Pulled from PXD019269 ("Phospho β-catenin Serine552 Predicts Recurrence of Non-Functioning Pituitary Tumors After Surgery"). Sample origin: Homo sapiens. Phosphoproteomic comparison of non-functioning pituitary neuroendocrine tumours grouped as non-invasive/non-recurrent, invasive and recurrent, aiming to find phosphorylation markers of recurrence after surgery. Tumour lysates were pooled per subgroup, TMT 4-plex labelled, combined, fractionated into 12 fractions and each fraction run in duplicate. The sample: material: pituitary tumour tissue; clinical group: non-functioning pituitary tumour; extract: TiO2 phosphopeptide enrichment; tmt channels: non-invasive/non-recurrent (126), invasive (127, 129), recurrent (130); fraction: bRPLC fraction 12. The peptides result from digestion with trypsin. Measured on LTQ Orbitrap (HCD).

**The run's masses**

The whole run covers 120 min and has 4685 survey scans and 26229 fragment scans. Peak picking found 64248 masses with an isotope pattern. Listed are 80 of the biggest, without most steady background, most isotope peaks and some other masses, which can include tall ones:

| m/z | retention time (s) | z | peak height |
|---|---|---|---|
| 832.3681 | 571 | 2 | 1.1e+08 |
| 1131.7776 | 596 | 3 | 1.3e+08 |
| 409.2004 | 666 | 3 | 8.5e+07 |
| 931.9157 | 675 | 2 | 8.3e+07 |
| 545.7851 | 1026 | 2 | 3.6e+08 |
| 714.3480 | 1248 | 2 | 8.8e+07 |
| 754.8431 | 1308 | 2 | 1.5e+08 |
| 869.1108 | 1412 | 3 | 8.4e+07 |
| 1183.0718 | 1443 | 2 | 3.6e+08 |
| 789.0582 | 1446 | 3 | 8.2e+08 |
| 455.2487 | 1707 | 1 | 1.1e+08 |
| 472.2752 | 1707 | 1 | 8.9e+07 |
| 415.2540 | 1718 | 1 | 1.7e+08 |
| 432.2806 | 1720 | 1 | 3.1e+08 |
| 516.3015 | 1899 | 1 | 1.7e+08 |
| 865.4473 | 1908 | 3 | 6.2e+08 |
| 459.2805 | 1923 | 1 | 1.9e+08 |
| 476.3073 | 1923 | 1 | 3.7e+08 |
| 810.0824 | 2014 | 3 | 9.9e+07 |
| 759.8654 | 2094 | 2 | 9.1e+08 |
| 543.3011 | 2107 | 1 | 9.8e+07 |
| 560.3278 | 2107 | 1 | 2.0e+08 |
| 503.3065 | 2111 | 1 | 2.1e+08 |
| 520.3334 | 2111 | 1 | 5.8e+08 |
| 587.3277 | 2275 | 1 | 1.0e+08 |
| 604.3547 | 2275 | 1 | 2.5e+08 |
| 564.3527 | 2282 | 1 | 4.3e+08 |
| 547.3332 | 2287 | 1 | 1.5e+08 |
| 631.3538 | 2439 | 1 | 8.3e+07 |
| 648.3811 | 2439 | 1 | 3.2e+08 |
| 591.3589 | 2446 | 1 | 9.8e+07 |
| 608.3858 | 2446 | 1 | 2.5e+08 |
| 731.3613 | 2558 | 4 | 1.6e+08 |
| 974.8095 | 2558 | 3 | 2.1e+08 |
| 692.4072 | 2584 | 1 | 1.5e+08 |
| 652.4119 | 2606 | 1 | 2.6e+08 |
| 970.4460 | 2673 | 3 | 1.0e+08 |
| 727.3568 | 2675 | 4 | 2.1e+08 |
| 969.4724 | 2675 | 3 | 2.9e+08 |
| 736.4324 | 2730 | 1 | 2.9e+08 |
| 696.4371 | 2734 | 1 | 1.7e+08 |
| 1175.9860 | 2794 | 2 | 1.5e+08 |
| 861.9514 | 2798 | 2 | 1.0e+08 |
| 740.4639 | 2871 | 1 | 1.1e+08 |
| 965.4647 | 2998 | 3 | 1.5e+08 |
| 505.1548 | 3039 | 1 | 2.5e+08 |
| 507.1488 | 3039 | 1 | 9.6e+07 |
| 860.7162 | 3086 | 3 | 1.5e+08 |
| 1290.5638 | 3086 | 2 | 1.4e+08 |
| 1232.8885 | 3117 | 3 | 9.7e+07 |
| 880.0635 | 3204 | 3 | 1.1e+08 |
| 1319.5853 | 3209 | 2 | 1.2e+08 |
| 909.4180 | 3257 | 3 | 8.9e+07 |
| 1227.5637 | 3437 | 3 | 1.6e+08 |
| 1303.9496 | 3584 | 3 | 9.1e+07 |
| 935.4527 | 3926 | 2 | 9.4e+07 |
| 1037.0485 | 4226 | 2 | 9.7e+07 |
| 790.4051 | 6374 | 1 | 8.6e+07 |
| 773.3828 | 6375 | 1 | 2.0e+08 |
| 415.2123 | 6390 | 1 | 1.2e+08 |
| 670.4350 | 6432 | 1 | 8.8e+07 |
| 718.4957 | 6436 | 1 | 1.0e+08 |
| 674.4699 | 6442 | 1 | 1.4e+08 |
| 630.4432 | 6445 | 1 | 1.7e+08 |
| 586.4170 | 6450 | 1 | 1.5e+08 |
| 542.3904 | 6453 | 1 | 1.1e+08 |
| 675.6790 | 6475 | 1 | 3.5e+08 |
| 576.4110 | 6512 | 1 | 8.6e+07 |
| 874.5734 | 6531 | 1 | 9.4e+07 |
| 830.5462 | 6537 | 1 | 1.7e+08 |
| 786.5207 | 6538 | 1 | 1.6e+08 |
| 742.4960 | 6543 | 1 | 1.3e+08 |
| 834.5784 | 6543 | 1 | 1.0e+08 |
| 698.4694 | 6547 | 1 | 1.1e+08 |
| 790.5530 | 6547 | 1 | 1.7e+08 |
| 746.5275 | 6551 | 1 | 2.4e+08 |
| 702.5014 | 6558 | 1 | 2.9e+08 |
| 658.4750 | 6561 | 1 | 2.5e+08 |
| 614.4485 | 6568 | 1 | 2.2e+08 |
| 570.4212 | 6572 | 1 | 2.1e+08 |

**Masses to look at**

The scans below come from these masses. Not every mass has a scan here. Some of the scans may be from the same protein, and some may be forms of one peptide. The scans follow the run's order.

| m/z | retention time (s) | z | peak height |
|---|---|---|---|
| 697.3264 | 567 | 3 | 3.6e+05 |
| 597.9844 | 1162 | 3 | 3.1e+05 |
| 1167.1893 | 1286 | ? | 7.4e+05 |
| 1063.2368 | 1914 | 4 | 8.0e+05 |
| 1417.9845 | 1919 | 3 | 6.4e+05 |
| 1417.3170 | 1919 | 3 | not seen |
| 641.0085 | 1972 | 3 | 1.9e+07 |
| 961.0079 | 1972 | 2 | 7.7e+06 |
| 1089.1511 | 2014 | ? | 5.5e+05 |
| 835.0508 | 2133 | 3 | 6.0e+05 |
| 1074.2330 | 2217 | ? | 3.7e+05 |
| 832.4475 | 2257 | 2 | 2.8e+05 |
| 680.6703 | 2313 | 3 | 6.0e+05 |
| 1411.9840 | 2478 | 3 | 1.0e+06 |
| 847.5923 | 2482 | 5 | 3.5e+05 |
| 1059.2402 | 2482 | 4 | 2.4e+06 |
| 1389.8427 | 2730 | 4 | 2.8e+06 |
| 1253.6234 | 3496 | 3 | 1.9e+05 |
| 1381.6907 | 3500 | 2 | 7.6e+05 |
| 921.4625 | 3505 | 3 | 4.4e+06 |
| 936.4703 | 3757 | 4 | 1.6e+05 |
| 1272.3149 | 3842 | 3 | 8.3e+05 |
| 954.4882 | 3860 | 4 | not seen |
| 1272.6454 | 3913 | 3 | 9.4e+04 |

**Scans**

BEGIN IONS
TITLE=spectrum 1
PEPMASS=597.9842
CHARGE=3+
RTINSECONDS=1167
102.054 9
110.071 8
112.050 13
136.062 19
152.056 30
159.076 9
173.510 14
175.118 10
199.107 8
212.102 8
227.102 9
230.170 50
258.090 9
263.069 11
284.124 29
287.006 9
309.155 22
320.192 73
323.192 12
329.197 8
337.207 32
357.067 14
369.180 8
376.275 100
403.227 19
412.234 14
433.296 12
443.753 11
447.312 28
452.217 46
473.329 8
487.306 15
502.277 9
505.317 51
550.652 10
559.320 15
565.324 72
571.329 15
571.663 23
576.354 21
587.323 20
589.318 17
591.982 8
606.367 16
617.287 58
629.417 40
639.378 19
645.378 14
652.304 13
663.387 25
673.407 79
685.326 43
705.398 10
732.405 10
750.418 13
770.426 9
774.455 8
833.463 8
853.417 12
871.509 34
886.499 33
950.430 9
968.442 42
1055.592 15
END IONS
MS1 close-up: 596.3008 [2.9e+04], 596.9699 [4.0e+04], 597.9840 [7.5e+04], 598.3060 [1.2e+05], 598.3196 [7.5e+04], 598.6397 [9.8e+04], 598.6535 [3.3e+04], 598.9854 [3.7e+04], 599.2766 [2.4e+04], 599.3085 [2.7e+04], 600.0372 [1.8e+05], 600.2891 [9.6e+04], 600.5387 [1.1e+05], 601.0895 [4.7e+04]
Peak assignments:
376.275 y1
447.312 y2
576.354 y3
673.407 y4
337.207 y4^2+
774.455 y5
871.509 y6
1055.592 y8
369.180 b4^2+
639.378 b4-H3PO4
320.192 b4-H3PO4^2+
412.234 b6-H3PO4^2+
452.217 b6-H2O^2+
565.324 precursor-H3PO4^3+
591.982 precursor-H2O^3+
102.054 imm. E
230.170 cleaved tag
Candidates: {"[TMT6plex]-RSPS[Phospho]PSPTPEAK[TMT6plex]": 0.85, "[TMT6plex]-RS[Phospho]PSPSPTPEAK[TMT6plex]": 0.10}
These differ only in where the modification sits.
Protein: SWI/SNF complex subunit SMARCC2 (SMARCC2, Q8TAQ2)

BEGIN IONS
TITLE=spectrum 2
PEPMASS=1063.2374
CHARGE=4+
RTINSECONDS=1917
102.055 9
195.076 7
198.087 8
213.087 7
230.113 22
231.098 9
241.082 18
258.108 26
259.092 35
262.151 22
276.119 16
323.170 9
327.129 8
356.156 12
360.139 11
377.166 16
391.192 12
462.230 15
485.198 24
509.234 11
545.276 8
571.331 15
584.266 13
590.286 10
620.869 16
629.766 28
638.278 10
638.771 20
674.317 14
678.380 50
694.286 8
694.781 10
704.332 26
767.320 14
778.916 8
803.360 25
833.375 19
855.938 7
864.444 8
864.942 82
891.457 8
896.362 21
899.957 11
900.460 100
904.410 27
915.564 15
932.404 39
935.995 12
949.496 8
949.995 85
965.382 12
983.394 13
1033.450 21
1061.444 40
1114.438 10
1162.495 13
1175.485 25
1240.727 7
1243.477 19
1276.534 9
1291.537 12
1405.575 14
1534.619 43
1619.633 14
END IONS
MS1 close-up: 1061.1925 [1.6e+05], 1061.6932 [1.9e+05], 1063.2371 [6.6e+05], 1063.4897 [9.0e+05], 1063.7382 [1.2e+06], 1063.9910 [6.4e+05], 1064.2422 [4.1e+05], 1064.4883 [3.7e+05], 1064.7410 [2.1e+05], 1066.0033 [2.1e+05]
Peak assignments:
262.151 y2
391.192 y3
462.230 y4
590.286 y5
704.332 y6
833.375 y7
904.410 y8
1033.450 y9
1162.495 y10
1291.537 y11
915.564 b4
571.331 b6^2+
1240.727 b7
620.869 b7^2+
678.380 b8^2+
778.916 b11^2+
864.942 b13^2+
900.460 b14^2+
949.995 b15^2+
855.938 b13-H2O^2+
891.457 b14-H2O^2+
230.113 internal QE-CO
231.098 internal EE-CO
241.082 internal EE-H2O
258.108 internal QE
259.092 internal EE
356.156 internal PSGN
485.198 internal PSGNE
584.266 internal PSGNEV
102.055 imm. E
Candidates: {"[TMT6plex]-AK[TMT6plex]QEPEVN[Deamidated]GGSGDAVPSGNEVSENM[Oxidation]EEEAENQAESR": 0.75, "[TMT6plex]-AK[TMT6plex]QEPEVN[Deamidated]GGSGDAVP[Oxidation]SGNEVSENMEEEAENQAESR": 0.20}
These differ only in where the modification sits.
Protein: Nuclear autoantigenic sperm protein (NASP, P49321)

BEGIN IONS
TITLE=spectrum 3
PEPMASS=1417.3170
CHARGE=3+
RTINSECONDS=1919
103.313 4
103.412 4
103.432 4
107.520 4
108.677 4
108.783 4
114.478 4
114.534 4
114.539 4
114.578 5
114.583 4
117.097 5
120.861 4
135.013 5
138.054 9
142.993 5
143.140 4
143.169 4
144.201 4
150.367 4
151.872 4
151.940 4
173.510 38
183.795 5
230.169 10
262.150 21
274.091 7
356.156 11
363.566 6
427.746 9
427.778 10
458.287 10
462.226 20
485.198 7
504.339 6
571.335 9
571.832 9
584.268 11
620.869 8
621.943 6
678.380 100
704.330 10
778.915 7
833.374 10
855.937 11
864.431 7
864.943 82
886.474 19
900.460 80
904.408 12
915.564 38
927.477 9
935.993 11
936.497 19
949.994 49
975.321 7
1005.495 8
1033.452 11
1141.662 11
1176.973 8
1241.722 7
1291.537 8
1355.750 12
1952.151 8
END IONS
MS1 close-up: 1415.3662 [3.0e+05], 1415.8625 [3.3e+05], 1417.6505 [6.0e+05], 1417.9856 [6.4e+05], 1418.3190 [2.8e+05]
Peak assignments:
262.150 y2
462.226 y4
704.330 y6
833.374 y7
904.408 y8
1033.452 y9
1291.537 y11
915.564 b4
458.287 b4^2+
1141.662 b6
571.335 b6^2+
620.869 b7^2+
1355.750 b8
678.380 b8^2+
778.915 b11^2+
864.943 b13^2+
900.460 b14^2+
949.994 b15^2+
855.937 b13-H2O^2+
356.156 internal PSGN
485.198 internal PSGNE
584.268 internal PSGNEV
230.169 cleaved tag
571.832 b6^2+ iso1
Candidates: {"[TMT6plex]-AK[TMT6plex]QEPEVN[Deamidated]GGSGDAVPSGNEVSENM[Oxidation]EEEAENQAESR": 0.75, "[TMT6plex]-AK[TMT6plex]QEPEVN[Deamidated]GGSGDAVP[Oxidation]SGNEVSENMEEEAENQAESR": 0.10}
These differ only in where the modification sits.
Protein: Nuclear autoantigenic sperm protein (NASP, P49321)

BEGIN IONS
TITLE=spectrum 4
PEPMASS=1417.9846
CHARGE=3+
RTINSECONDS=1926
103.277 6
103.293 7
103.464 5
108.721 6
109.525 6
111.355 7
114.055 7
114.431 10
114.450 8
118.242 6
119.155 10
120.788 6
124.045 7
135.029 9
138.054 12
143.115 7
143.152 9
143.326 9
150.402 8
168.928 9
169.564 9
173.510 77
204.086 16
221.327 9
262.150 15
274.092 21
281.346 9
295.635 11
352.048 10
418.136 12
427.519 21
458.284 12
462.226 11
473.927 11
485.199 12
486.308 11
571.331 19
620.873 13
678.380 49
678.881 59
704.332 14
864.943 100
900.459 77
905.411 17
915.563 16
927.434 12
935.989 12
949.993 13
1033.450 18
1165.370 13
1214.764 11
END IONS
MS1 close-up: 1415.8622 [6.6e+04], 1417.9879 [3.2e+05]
Peak assignments:
262.150 y2
462.226 y4
704.332 y6
1033.450 y9
915.563 b4
458.284 b4^2+
571.331 b6^2+
678.380 b8^2+
864.943 b13^2+
900.459 b14^2+
949.993 b15^2+
485.199 internal PSGNE
678.881 b8^2+ iso1
Candidates: {"[TMT6plex]-AK[TMT6plex]QEPEVN[Deamidated]GGSGDAVPSGNEVSENM[Oxidation]EEEAENQAESR with an M+2 precursor": 0.90}
Protein: Nuclear autoantigenic sperm protein (NASP, P49321)

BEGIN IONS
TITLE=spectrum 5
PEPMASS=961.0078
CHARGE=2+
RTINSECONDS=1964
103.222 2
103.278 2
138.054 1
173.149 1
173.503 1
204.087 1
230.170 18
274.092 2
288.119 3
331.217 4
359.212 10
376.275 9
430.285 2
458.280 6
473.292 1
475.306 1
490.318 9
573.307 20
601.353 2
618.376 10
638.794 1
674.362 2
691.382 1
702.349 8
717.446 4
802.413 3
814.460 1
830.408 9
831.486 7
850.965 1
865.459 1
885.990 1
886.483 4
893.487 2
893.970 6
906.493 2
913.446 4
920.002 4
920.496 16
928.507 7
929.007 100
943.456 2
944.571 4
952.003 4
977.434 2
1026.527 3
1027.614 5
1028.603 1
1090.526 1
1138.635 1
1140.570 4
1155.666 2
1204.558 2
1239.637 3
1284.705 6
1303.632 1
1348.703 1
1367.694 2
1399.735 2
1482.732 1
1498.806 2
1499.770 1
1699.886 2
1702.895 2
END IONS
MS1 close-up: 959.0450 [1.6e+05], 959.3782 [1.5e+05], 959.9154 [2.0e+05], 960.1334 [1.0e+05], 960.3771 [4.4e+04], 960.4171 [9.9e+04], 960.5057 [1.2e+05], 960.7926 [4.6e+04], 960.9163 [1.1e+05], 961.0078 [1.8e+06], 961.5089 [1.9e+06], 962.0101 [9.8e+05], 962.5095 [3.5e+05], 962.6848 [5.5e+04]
Peak assignments:
376.275 y1
490.318 y2
618.376 y3
717.446 y4
831.486 y5
944.571 y6
1348.703 y9
359.212 b1
458.280 b2
573.307 b3
702.349 b4
830.408 b5
977.434 b6
1090.526 b7
1303.632 b9
473.292 y2-NH3
601.353 y3-NH3
814.460 y5-NH3
1027.614 y7-CH4SO
1155.666 y8-CH4SO
1284.705 y9-CH4SO
1399.735 y10-CH4SO
1498.806 y11-CH4SO
913.446 b6-CH4SO
1026.527 b7-CH4SO
1140.570 b8-CH4SO
1239.637 b9-CH4SO
1367.694 b10-CH4SO
331.217 a1
430.285 a2
802.413 a5
929.007 precursor-CH4SO^2+
952.003 precursor-H2O^2+
230.170 cleaved tag
Candidates: {"[TMT6plex]-EVDEQM[Oxidation]LNVQNK[TMT6plex]": 0.99}
Protein: Tubulin beta-4B chain (TUBB4B, P68371) (or a close relative)

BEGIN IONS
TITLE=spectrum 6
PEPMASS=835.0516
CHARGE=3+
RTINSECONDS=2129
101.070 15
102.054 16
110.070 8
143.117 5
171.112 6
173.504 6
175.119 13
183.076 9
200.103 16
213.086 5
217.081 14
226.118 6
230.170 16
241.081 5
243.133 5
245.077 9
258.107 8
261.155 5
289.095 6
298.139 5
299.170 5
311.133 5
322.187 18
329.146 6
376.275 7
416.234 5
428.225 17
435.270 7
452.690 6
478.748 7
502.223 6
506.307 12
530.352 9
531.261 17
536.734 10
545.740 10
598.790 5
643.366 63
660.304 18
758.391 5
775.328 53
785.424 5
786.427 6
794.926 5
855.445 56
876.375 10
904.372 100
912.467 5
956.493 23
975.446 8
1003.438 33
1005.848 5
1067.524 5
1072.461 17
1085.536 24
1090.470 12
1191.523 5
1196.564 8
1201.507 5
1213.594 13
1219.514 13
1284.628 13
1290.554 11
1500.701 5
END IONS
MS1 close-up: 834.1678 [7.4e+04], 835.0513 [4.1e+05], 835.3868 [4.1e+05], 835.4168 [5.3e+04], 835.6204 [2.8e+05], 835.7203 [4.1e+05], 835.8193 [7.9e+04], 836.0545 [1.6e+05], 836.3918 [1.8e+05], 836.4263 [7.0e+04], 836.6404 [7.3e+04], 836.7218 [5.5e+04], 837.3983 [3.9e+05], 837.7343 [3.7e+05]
Peak assignments:
175.119 y1
322.187 y2
435.270 y3
506.307 y4
643.366 y5
758.391 y6
855.445 y7
428.225 y7^2+
956.493 y8
478.748 y8^2+
1085.536 y9
1213.594 y10
1284.628 y11
1500.701 y13
416.234 b2
531.261 b3
660.304 b4
775.328 b5
904.372 b6
1003.438 b7
1090.470 b8
1219.514 b9
1290.554 b10
1067.524 y9-H2O
1196.564 y10-NH3
598.790 y10-NH3^2+
1072.461 b8-H2O
1201.507 b9-H2O
876.375 a6
975.446 a7
1191.523 a9
200.103 internal AQ
213.086 internal PD
217.081 internal SE
245.077 internal ED
258.107 internal QE
311.133 internal EAQ-H2O
329.146 internal EAQ
101.070 imm. Q
102.054 imm. E
110.070 imm. H
230.170 cleaved tag
Candidates: {"[TMT6plex]-GEDEDEVSEAQETPDHAIFR": 0.99}
Protein: Adipocyte enhancer-binding protein 1 (AEBP1, Q8IUX7)

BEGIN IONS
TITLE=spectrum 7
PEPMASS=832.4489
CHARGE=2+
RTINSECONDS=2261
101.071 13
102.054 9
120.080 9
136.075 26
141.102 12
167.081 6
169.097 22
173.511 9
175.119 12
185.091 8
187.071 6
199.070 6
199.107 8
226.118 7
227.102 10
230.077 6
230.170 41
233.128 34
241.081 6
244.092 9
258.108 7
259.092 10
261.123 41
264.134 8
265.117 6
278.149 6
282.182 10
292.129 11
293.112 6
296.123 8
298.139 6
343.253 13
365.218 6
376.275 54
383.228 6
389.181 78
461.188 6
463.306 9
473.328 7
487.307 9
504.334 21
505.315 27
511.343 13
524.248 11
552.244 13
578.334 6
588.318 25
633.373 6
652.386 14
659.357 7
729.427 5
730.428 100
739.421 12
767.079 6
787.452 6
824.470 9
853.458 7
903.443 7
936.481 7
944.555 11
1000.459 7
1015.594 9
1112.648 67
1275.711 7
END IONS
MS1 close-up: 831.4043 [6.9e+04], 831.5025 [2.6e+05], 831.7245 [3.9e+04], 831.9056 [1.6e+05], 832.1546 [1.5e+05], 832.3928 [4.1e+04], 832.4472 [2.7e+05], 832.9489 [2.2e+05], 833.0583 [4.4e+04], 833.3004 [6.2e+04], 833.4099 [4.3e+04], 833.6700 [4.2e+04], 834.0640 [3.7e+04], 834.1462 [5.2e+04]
Peak assignments:
376.275 y1
504.334 y2
633.373 y3
730.428 y4
944.555 y6
1015.594 y7
1112.648 y8
1275.711 y9
261.123 b2
389.181 b3
552.244 b4
487.307 y2-NH3
233.128 a2
524.248 a4
141.102 internal PA-CO
169.097 internal PA
199.107 internal TP
227.102 internal PE
258.108 internal EQ
264.134 internal YQ-CO
282.182 internal PAL
292.129 internal YQ
383.228 internal PALT
101.071 imm. Q
102.054 imm. E
136.075 imm. Y
230.170 cleaved tag
Candidates: {"PYQYPALTPEQK[TMT6plex]": 0.99}
Protein: Fructose-bisphosphate aldolase A (ALDOA, P04075)

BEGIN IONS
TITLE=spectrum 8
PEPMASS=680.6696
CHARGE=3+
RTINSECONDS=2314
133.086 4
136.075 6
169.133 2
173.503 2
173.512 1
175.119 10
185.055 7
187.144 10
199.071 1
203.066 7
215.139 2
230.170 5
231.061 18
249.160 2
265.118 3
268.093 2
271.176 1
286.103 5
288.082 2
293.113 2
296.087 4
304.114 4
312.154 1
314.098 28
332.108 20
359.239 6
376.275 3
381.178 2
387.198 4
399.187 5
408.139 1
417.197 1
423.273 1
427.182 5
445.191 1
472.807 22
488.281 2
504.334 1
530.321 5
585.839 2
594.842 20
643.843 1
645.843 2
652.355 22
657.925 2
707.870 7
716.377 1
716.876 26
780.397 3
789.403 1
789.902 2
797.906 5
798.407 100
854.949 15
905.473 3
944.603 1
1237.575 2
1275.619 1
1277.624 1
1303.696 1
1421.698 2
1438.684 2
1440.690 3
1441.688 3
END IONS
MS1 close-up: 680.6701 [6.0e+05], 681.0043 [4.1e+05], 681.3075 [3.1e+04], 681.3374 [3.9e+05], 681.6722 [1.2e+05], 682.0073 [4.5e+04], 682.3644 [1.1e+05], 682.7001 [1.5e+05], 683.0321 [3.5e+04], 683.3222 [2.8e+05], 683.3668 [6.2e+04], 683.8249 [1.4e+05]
Peak assignments:
175.119 y1
359.239 y3
488.281 y4
423.273 y5^2+
944.603 y6
472.807 y6^2+
530.321 y7^2+
594.842 y8^2+
1303.696 y9
652.355 y9^2+
716.876 y10^2+
798.407 y11^2+
854.949 y12^2+
905.473 y13^2+
231.061 b2
332.108 b3
445.191 b4
271.176 y2-NH3
585.839 y8-H2O^2+
643.843 y9-NH3^2+
707.870 y10-H2O^2+
789.403 y11-H2O^2+
789.902 y11-NH3^2+
314.098 b3-H2O
427.182 b4-H2O
203.066 a2
304.114 a3
417.197 a4
187.144 internal TI-CO
215.139 internal TI
265.118 internal YE-CO
293.113 internal YE
408.139 internal YED
136.075 imm. Y
230.170 cleaved tag
Candidates: {"DDTIYEDEDVK[TMT6plex]EAIR": 0.99}
Protein: Cytochrome b-c1 complex subunit 7 (UQCRB, P14927)

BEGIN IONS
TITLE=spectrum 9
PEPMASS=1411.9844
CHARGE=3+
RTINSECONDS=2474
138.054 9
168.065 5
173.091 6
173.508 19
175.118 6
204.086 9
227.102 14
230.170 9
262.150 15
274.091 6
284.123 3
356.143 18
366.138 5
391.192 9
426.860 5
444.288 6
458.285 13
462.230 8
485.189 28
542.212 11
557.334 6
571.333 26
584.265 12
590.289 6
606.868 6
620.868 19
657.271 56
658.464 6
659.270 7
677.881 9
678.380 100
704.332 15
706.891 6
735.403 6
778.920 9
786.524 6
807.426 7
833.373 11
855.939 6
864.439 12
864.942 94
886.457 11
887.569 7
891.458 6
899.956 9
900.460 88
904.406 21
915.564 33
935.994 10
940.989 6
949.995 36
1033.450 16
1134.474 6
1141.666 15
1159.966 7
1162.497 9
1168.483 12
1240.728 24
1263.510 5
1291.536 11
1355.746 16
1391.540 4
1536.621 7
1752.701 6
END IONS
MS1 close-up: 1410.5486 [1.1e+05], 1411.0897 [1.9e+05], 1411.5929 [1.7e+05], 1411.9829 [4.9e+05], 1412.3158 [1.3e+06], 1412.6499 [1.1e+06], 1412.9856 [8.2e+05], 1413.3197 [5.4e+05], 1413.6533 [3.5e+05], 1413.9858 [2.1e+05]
Peak assignments:
175.118 y1
262.150 y2
391.192 y3
462.230 y4
590.289 y5
704.332 y6
833.373 y7
904.406 y8
1033.450 y9
1162.497 y10
1291.536 y11
1536.621 y13
1752.701 y15
1168.483 y21^2+
658.464 b2
786.524 b3
915.564 b4
458.285 b4^2+
1141.666 b6
571.333 b6^2+
1240.728 b7
620.868 b7^2+
1355.746 b8
678.380 b8^2+
706.891 b9^2+
735.403 b10^2+
778.920 b11^2+
807.426 b12^2+
864.942 b13^2+
900.460 b14^2+
949.995 b15^2+
1159.966 y21-NH3^2+
855.939 b13-H2O^2+
891.458 b14-H2O^2+
940.989 b15-H2O^2+
887.569 a4
227.102 internal EP
356.143 internal EPE
584.265 internal PSGNEV
230.170 cleaved tag
Candidates: {"[TMT6plex]-AK[TMT6plex]QEPEVN[Deamidated]GGSGDAVPSGNEVSENMEEEAENQAESR": 0.99}
Protein: Nuclear autoantigenic sperm protein (NASP, P49321)

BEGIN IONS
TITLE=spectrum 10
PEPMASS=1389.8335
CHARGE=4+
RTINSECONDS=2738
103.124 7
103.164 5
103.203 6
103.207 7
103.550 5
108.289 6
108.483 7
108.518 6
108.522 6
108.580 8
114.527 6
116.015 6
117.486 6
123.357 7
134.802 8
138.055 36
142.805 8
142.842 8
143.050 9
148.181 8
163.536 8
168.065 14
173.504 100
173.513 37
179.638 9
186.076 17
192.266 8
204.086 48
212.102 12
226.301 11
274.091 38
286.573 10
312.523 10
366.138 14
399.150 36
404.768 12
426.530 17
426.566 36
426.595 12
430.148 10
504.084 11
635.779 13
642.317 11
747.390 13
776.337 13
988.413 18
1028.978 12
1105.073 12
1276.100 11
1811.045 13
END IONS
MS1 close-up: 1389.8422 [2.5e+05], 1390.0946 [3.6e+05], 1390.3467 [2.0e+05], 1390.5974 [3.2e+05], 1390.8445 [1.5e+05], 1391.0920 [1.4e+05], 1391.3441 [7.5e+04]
Peak assignments: none made
Candidates: unidentified

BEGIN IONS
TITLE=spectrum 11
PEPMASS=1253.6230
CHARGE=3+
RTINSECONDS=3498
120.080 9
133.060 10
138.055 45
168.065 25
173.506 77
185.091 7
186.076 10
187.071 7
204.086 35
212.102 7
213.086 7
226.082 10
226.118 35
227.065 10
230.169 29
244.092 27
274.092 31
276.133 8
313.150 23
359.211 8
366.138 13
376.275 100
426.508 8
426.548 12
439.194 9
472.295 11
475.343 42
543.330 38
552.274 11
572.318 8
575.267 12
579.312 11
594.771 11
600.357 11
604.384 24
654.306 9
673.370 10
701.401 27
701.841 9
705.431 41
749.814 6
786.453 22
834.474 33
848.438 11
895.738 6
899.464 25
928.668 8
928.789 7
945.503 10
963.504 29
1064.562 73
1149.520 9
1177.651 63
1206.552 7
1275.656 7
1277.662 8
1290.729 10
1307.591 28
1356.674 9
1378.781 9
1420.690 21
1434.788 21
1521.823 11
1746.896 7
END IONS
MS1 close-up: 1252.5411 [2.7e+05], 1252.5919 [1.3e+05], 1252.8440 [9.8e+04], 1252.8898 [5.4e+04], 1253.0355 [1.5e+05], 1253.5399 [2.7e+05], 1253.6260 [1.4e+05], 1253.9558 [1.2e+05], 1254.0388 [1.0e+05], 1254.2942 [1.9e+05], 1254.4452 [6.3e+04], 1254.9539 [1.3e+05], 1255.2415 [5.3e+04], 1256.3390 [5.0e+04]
Peak assignments:
376.275 y1
475.343 y2
604.384 y3
705.431 y4
834.474 y5
963.504 y6
1064.562 y7
1177.651 y8
1290.729 y9
1434.788 y11
1521.823 y12
359.211 b1
472.295 b2
543.330 b3
600.357 b4
701.401 b5
848.438 b6
1149.520 b9
1206.552 b10
1307.591 b11
1420.690 b12
945.503 y6-H2O
899.464 b7-CH4SO
1356.674 b12-CH4SO
185.091 internal SP
187.071 internal GE
226.082 internal GEG-H2O
226.118 internal PQ
244.092 internal GEG
276.133 internal FQ
313.150 internal SPQ
120.080 imm. F
230.169 cleaved tag
Candidates: {"[TMT6plex]-ELAGTM[Oxidation]DGEGTLFQTESPQSGSILTEETEVK[TMT6plex]": 0.99}
Protein: Pre-B-cell leukemia transcription factor-interacting protein 1 (PBXIP1, Q96AQ6)

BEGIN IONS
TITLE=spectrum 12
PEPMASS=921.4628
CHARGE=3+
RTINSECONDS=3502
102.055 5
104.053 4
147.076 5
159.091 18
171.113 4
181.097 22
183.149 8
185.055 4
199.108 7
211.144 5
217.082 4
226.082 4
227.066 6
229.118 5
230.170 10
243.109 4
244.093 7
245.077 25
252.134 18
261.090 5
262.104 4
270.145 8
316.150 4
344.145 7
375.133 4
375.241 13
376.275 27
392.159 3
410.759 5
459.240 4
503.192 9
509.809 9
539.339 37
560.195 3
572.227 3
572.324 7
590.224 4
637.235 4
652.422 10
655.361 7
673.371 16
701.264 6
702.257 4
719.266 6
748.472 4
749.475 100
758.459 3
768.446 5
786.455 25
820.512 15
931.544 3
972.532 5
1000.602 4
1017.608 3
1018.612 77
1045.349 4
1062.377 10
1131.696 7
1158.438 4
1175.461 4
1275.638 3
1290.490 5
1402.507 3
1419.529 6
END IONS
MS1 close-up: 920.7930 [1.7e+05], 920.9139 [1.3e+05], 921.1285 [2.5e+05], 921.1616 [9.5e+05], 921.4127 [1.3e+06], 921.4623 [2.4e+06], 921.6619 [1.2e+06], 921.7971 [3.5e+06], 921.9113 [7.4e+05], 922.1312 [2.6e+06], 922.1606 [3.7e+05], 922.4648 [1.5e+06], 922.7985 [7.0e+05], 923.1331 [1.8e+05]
Peak assignments:
376.275 y1
539.339 y2
652.422 y3
749.475 y4
375.241 y4^2+
820.512 y5
410.759 y5^2+
1018.612 y7
509.809 y7^2+
1131.696 y8
261.090 b2
375.133 b3
503.192 b4
590.224 b5
719.266 b6
1062.377 b9
1175.461 b10
1290.490 b11
1419.529 b12
1000.602 y7-H2O
1045.349 b9-NH3
1158.438 b10-NH3
1402.507 b12-NH3
171.113 internal PT-CO
181.097 internal PT-H2O
183.149 internal IP-CO
199.108 internal PT
211.144 internal IP
217.082 internal SE
226.082 internal EN-H2O
227.066 internal DE-H2O
229.118 internal DI
243.109 internal NQ
244.093 internal EN
245.077 internal DE
252.134 internal PTA-H2O
270.145 internal PTA
344.145 internal DID
102.055 imm. E
104.053 imm. M
230.170 cleaved tag
Candidates: {"MENQSENNDIDEVIIPTAPLYK[TMT6plex]": 0.99}
Protein: Tumor susceptibility gene 101 protein (TSG101, Q99816)

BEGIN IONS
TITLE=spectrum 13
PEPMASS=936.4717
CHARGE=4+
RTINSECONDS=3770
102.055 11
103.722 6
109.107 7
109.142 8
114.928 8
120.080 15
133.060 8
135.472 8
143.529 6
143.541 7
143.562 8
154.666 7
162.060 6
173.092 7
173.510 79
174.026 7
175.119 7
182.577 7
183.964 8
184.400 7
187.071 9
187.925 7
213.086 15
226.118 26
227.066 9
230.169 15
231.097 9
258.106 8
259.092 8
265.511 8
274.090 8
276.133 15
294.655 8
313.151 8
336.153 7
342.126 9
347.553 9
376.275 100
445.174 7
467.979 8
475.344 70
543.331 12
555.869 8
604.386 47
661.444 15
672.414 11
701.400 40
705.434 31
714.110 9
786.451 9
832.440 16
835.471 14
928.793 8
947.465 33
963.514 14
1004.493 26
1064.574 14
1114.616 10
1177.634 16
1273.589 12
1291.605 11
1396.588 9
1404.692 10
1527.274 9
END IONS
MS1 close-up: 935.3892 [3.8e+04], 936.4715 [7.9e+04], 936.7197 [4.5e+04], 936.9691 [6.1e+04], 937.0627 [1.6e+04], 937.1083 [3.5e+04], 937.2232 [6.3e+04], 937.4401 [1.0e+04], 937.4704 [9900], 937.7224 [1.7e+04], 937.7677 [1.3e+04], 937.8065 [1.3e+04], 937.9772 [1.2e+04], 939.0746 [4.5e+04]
Compared with scan 11, the neutral mass is about 15.99 Da lighter. Shared peaks include scan 11's b5, y1, y2, y3, y4, y6, y7 and y8. Shifted by that mass: that scan's b6 to 832.440, b11 to 1291.605, b12 to 1404.692.
Peak assignments:
376.275 y1
475.344 y2
604.386 y3
705.434 y4
963.514 y6
1064.574 y7
1177.634 y8
543.331 b3
701.400 b5
832.440 b6
947.465 b7
1004.493 b8
1291.605 b11
1404.692 b12
1273.589 b11-H2O
187.071 internal GE
213.086 internal TE-H2O
226.118 internal PQ
231.097 internal TE
259.092 internal EE
276.133 internal FQ
313.151 internal SPQ
102.055 imm. E
120.080 imm. F
230.169 cleaved tag
Candidates: {"[TMT6plex]-ELAGTMDGEGTLFQTESPQSGSILTEETEVK[TMT6plex]": 0.90}
Protein: Pre-B-cell leukemia transcription factor-interacting protein 1 (PBXIP1, Q96AQ6)

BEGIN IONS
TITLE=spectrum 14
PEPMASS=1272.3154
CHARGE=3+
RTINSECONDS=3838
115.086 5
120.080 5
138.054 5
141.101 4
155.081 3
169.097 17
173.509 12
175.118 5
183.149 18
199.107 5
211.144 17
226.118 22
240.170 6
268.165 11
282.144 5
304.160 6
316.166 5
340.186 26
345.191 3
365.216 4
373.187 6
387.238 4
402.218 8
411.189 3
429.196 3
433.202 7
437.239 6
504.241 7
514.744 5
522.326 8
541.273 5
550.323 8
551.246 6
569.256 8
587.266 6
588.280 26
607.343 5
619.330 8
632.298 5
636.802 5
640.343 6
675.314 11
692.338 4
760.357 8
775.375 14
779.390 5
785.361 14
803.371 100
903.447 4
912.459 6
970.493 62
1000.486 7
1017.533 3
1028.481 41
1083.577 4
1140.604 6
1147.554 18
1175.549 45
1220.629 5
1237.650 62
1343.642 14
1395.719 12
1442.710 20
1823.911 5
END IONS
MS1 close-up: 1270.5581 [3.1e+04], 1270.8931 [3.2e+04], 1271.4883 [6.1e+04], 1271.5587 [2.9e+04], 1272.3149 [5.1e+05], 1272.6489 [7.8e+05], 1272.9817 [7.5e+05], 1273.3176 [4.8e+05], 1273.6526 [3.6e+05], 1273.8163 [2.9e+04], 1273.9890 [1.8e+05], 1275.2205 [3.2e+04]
Peak assignments:
175.118 y1
304.160 y2
433.202 y3
504.241 y4
632.298 y5
760.357 y6
970.493 y8
1083.577 y9
1140.604 y10
1237.650 y11
619.330 y11^2+
1395.719 y13
1823.911 y17
912.459 y17^2+
1017.533 y19^2+
402.218 b2
588.280 b4
675.314 b5
803.371 b6
1028.481 b8
1175.549 b9
1343.642 b11
1442.710 b12
1220.629 y11-NH3
903.447 y17-H2O^2+
785.361 b6-H2O
775.375 a6
1000.486 a8
1147.554 a9
141.101 internal PA-CO
155.081 internal PG
169.097 internal PA
183.149 internal PL-CO
199.107 internal PT
211.144 internal PL
226.118 internal QP
268.165 internal PAV
316.166 internal FPA
340.186 internal PLE
365.216 internal PAVP
373.187 internal PQF
429.196 internal PTTE
437.239 internal PLEP
541.273 internal PQFPA
550.323 internal PLEPL
587.266 internal PTTEGT
607.343 internal PAVPLE
640.343 internal PQFPAV
120.080 imm. F
Candidates: {"[TMT6plex]-GDGESQPQFPAVPLEPLPTTEGTPGLPLQQAEER": 0.99}
Protein: 182 kDa tankyrase-1-binding protein (TNKS1BP1, Q9C0C2)

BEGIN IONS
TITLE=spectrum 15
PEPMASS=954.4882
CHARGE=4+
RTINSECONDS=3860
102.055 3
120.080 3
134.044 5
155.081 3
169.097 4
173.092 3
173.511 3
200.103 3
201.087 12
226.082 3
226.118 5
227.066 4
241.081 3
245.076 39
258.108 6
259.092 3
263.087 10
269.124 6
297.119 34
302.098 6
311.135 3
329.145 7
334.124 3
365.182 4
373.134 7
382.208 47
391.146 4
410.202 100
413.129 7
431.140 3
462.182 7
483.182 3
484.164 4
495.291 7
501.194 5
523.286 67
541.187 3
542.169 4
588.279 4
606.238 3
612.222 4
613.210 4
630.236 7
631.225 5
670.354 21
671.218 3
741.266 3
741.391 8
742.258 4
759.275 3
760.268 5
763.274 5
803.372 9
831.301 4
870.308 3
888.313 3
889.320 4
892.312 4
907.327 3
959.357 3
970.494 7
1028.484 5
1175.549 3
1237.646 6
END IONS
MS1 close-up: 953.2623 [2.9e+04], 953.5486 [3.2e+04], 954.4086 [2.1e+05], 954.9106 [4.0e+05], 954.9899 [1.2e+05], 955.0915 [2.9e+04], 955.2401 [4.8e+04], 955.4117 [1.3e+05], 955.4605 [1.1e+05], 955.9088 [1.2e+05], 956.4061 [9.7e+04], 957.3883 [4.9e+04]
Same neutral mass as scan 14, in a different charge state and at about the same time. Recurring here: scan 14's b4, b6, b8, b9, y8 and y11.
Peak assignments:
970.494 y8
1237.646 y11
588.279 b4
803.372 b6
1028.484 b8
1175.549 b9
102.055 imm. E
120.080 imm. F
Candidates: {"[TMT6plex]-GDGESQPQFPAVPLEPLPTTEGTPGLPLQQAEER": 0.60}
Protein: 182 kDa tankyrase-1-binding protein (TNKS1BP1, Q9C0C2), if the peptide is right

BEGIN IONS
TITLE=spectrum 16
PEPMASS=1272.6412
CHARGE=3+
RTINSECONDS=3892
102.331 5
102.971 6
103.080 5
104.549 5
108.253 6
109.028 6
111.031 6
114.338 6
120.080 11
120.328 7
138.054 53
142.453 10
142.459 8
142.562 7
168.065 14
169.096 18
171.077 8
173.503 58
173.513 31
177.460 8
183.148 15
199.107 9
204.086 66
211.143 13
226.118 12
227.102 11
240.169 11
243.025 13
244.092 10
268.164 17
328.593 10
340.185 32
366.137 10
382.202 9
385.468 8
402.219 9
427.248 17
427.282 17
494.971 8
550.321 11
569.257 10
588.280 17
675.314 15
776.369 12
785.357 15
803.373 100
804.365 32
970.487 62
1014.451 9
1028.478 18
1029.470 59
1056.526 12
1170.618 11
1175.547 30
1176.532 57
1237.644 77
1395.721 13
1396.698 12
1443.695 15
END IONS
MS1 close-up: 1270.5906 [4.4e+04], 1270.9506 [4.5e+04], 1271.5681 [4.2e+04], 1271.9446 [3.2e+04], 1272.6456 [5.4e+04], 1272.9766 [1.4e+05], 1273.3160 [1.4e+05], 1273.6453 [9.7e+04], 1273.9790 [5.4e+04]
Relative to scan 14, the neutral mass is about 0.98 Da heavier. The peaks in common include that scan's b2, b4, b5, b6, y8, y11 and y13. Shifted by that mass: that scan's b8 to 1029.470, b9 to 1176.532, b12 to 1443.695.
Peak assignments:
970.487 y8
1237.644 y11
1395.721 y13
402.219 b2
588.280 b4
675.314 b5
803.373 b6
1029.470 b8
1176.532 b9
1443.695 b12
785.357 b6-H2O
268.164 internal PAV
340.185 internal PLE
550.321 internal PLEPL
120.080 imm. F
Candidates: {"[TMT6plex]-GDGESQPQ[Deamidated]FPAVPLEPLPTTEGTPGLPLQQAEER": 0.85}
Protein: 182 kDa tankyrase-1-binding protein (TNKS1BP1, Q9C0C2)

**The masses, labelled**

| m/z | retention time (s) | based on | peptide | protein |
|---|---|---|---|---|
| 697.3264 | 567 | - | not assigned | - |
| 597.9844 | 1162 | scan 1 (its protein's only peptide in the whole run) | [TMT6plex]-RSPS[Phospho]PSPTPEAK[TMT6plex] (site uncertain) | SMARCC2 (rests on one peptide) |
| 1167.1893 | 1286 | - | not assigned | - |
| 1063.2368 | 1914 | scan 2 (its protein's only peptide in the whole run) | [TMT6plex]-AK[TMT6plex]QEPEVN[Deamidated]GGSGDAVPSGNEVSENM[Oxidation]EEEAENQAESR (site uncertain) | NASP (rests on one peptide) |
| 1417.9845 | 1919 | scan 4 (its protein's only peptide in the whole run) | [TMT6plex]-AK[TMT6plex]QEPEVN[Deamidated]GGSGDAVPSGNEVSENM[Oxidation]EEEAENQAESR with an M+2 precursor | NASP (rests on one peptide) |
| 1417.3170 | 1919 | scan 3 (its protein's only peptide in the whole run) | [TMT6plex]-AK[TMT6plex]QEPEVN[Deamidated]GGSGDAVPSGNEVSENM[Oxidation]EEEAENQAESR (site uncertain) | NASP (rests on one peptide) |
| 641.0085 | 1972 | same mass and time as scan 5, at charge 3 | [TMT6plex]-EVDEQM[Oxidation]LNVQNK[TMT6plex] | TUBB4B (or a close relative) |
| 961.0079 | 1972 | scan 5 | [TMT6plex]-EVDEQM[Oxidation]LNVQNK[TMT6plex] | TUBB4B (or a close relative) |
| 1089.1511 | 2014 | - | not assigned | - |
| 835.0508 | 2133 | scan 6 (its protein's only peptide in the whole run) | [TMT6plex]-GEDEDEVSEAQETPDHAIFR | AEBP1 (rests on one peptide) |
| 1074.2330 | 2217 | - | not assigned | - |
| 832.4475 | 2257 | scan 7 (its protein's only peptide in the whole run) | PYQYPALTPEQK[TMT6plex] | ALDOA (rests on one peptide) |
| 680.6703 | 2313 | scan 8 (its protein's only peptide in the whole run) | DDTIYEDEDVK[TMT6plex]EAIR | UQCRB (rests on one peptide) |
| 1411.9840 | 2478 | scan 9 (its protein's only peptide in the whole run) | [TMT6plex]-AK[TMT6plex]QEPEVN[Deamidated]GGSGDAVPSGNEVSENMEEEAENQAESR | NASP (rests on one peptide) |
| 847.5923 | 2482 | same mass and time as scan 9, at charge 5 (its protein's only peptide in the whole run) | [TMT6plex]-AK[TMT6plex]QEPEVN[Deamidated]GGSGDAVPSGNEVSENMEEEAENQAESR | NASP (rests on one peptide) |
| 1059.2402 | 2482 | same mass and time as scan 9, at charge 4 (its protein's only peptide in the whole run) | [TMT6plex]-AK[TMT6plex]QEPEVN[Deamidated]GGSGDAVPSGNEVSENMEEEAENQAESR | NASP (rests on one peptide) |
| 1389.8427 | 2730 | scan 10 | not assigned | - |
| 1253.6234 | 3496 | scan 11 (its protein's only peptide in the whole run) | [TMT6plex]-ELAGTM[Oxidation]DGEGTLFQTESPQSGSILTEETEVK[TMT6plex] | PBXIP1 (rests on one peptide) |
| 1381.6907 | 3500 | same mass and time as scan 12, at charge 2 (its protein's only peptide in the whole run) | MENQSENNDIDEVIIPTAPLYK[TMT6plex] | TSG101 (rests on one peptide) |
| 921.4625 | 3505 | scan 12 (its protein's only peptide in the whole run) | MENQSENNDIDEVIIPTAPLYK[TMT6plex] | TSG101 (rests on one peptide) |
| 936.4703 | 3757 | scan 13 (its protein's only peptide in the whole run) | [TMT6plex]-ELAGTMDGEGTLFQTESPQSGSILTEETEVK[TMT6plex] | PBXIP1 (rests on one peptide) |
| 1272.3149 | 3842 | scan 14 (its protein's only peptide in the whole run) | [TMT6plex]-GDGESQPQFPAVPLEPLPTTEGTPGLPLQQAEER | TNKS1BP1 (rests on one peptide) |
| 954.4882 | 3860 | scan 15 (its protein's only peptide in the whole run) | [TMT6plex]-GDGESQPQFPAVPLEPLPTTEGTPGLPLQQAEER (uncertain) | TNKS1BP1, if the peptide is right (rests on one peptide) |
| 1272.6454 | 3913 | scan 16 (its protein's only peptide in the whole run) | [TMT6plex]-GDGESQPQ[Deamidated]FPAVPLEPLPTTEGTPGLPLQQAEER | TNKS1BP1 (rests on one peptide) |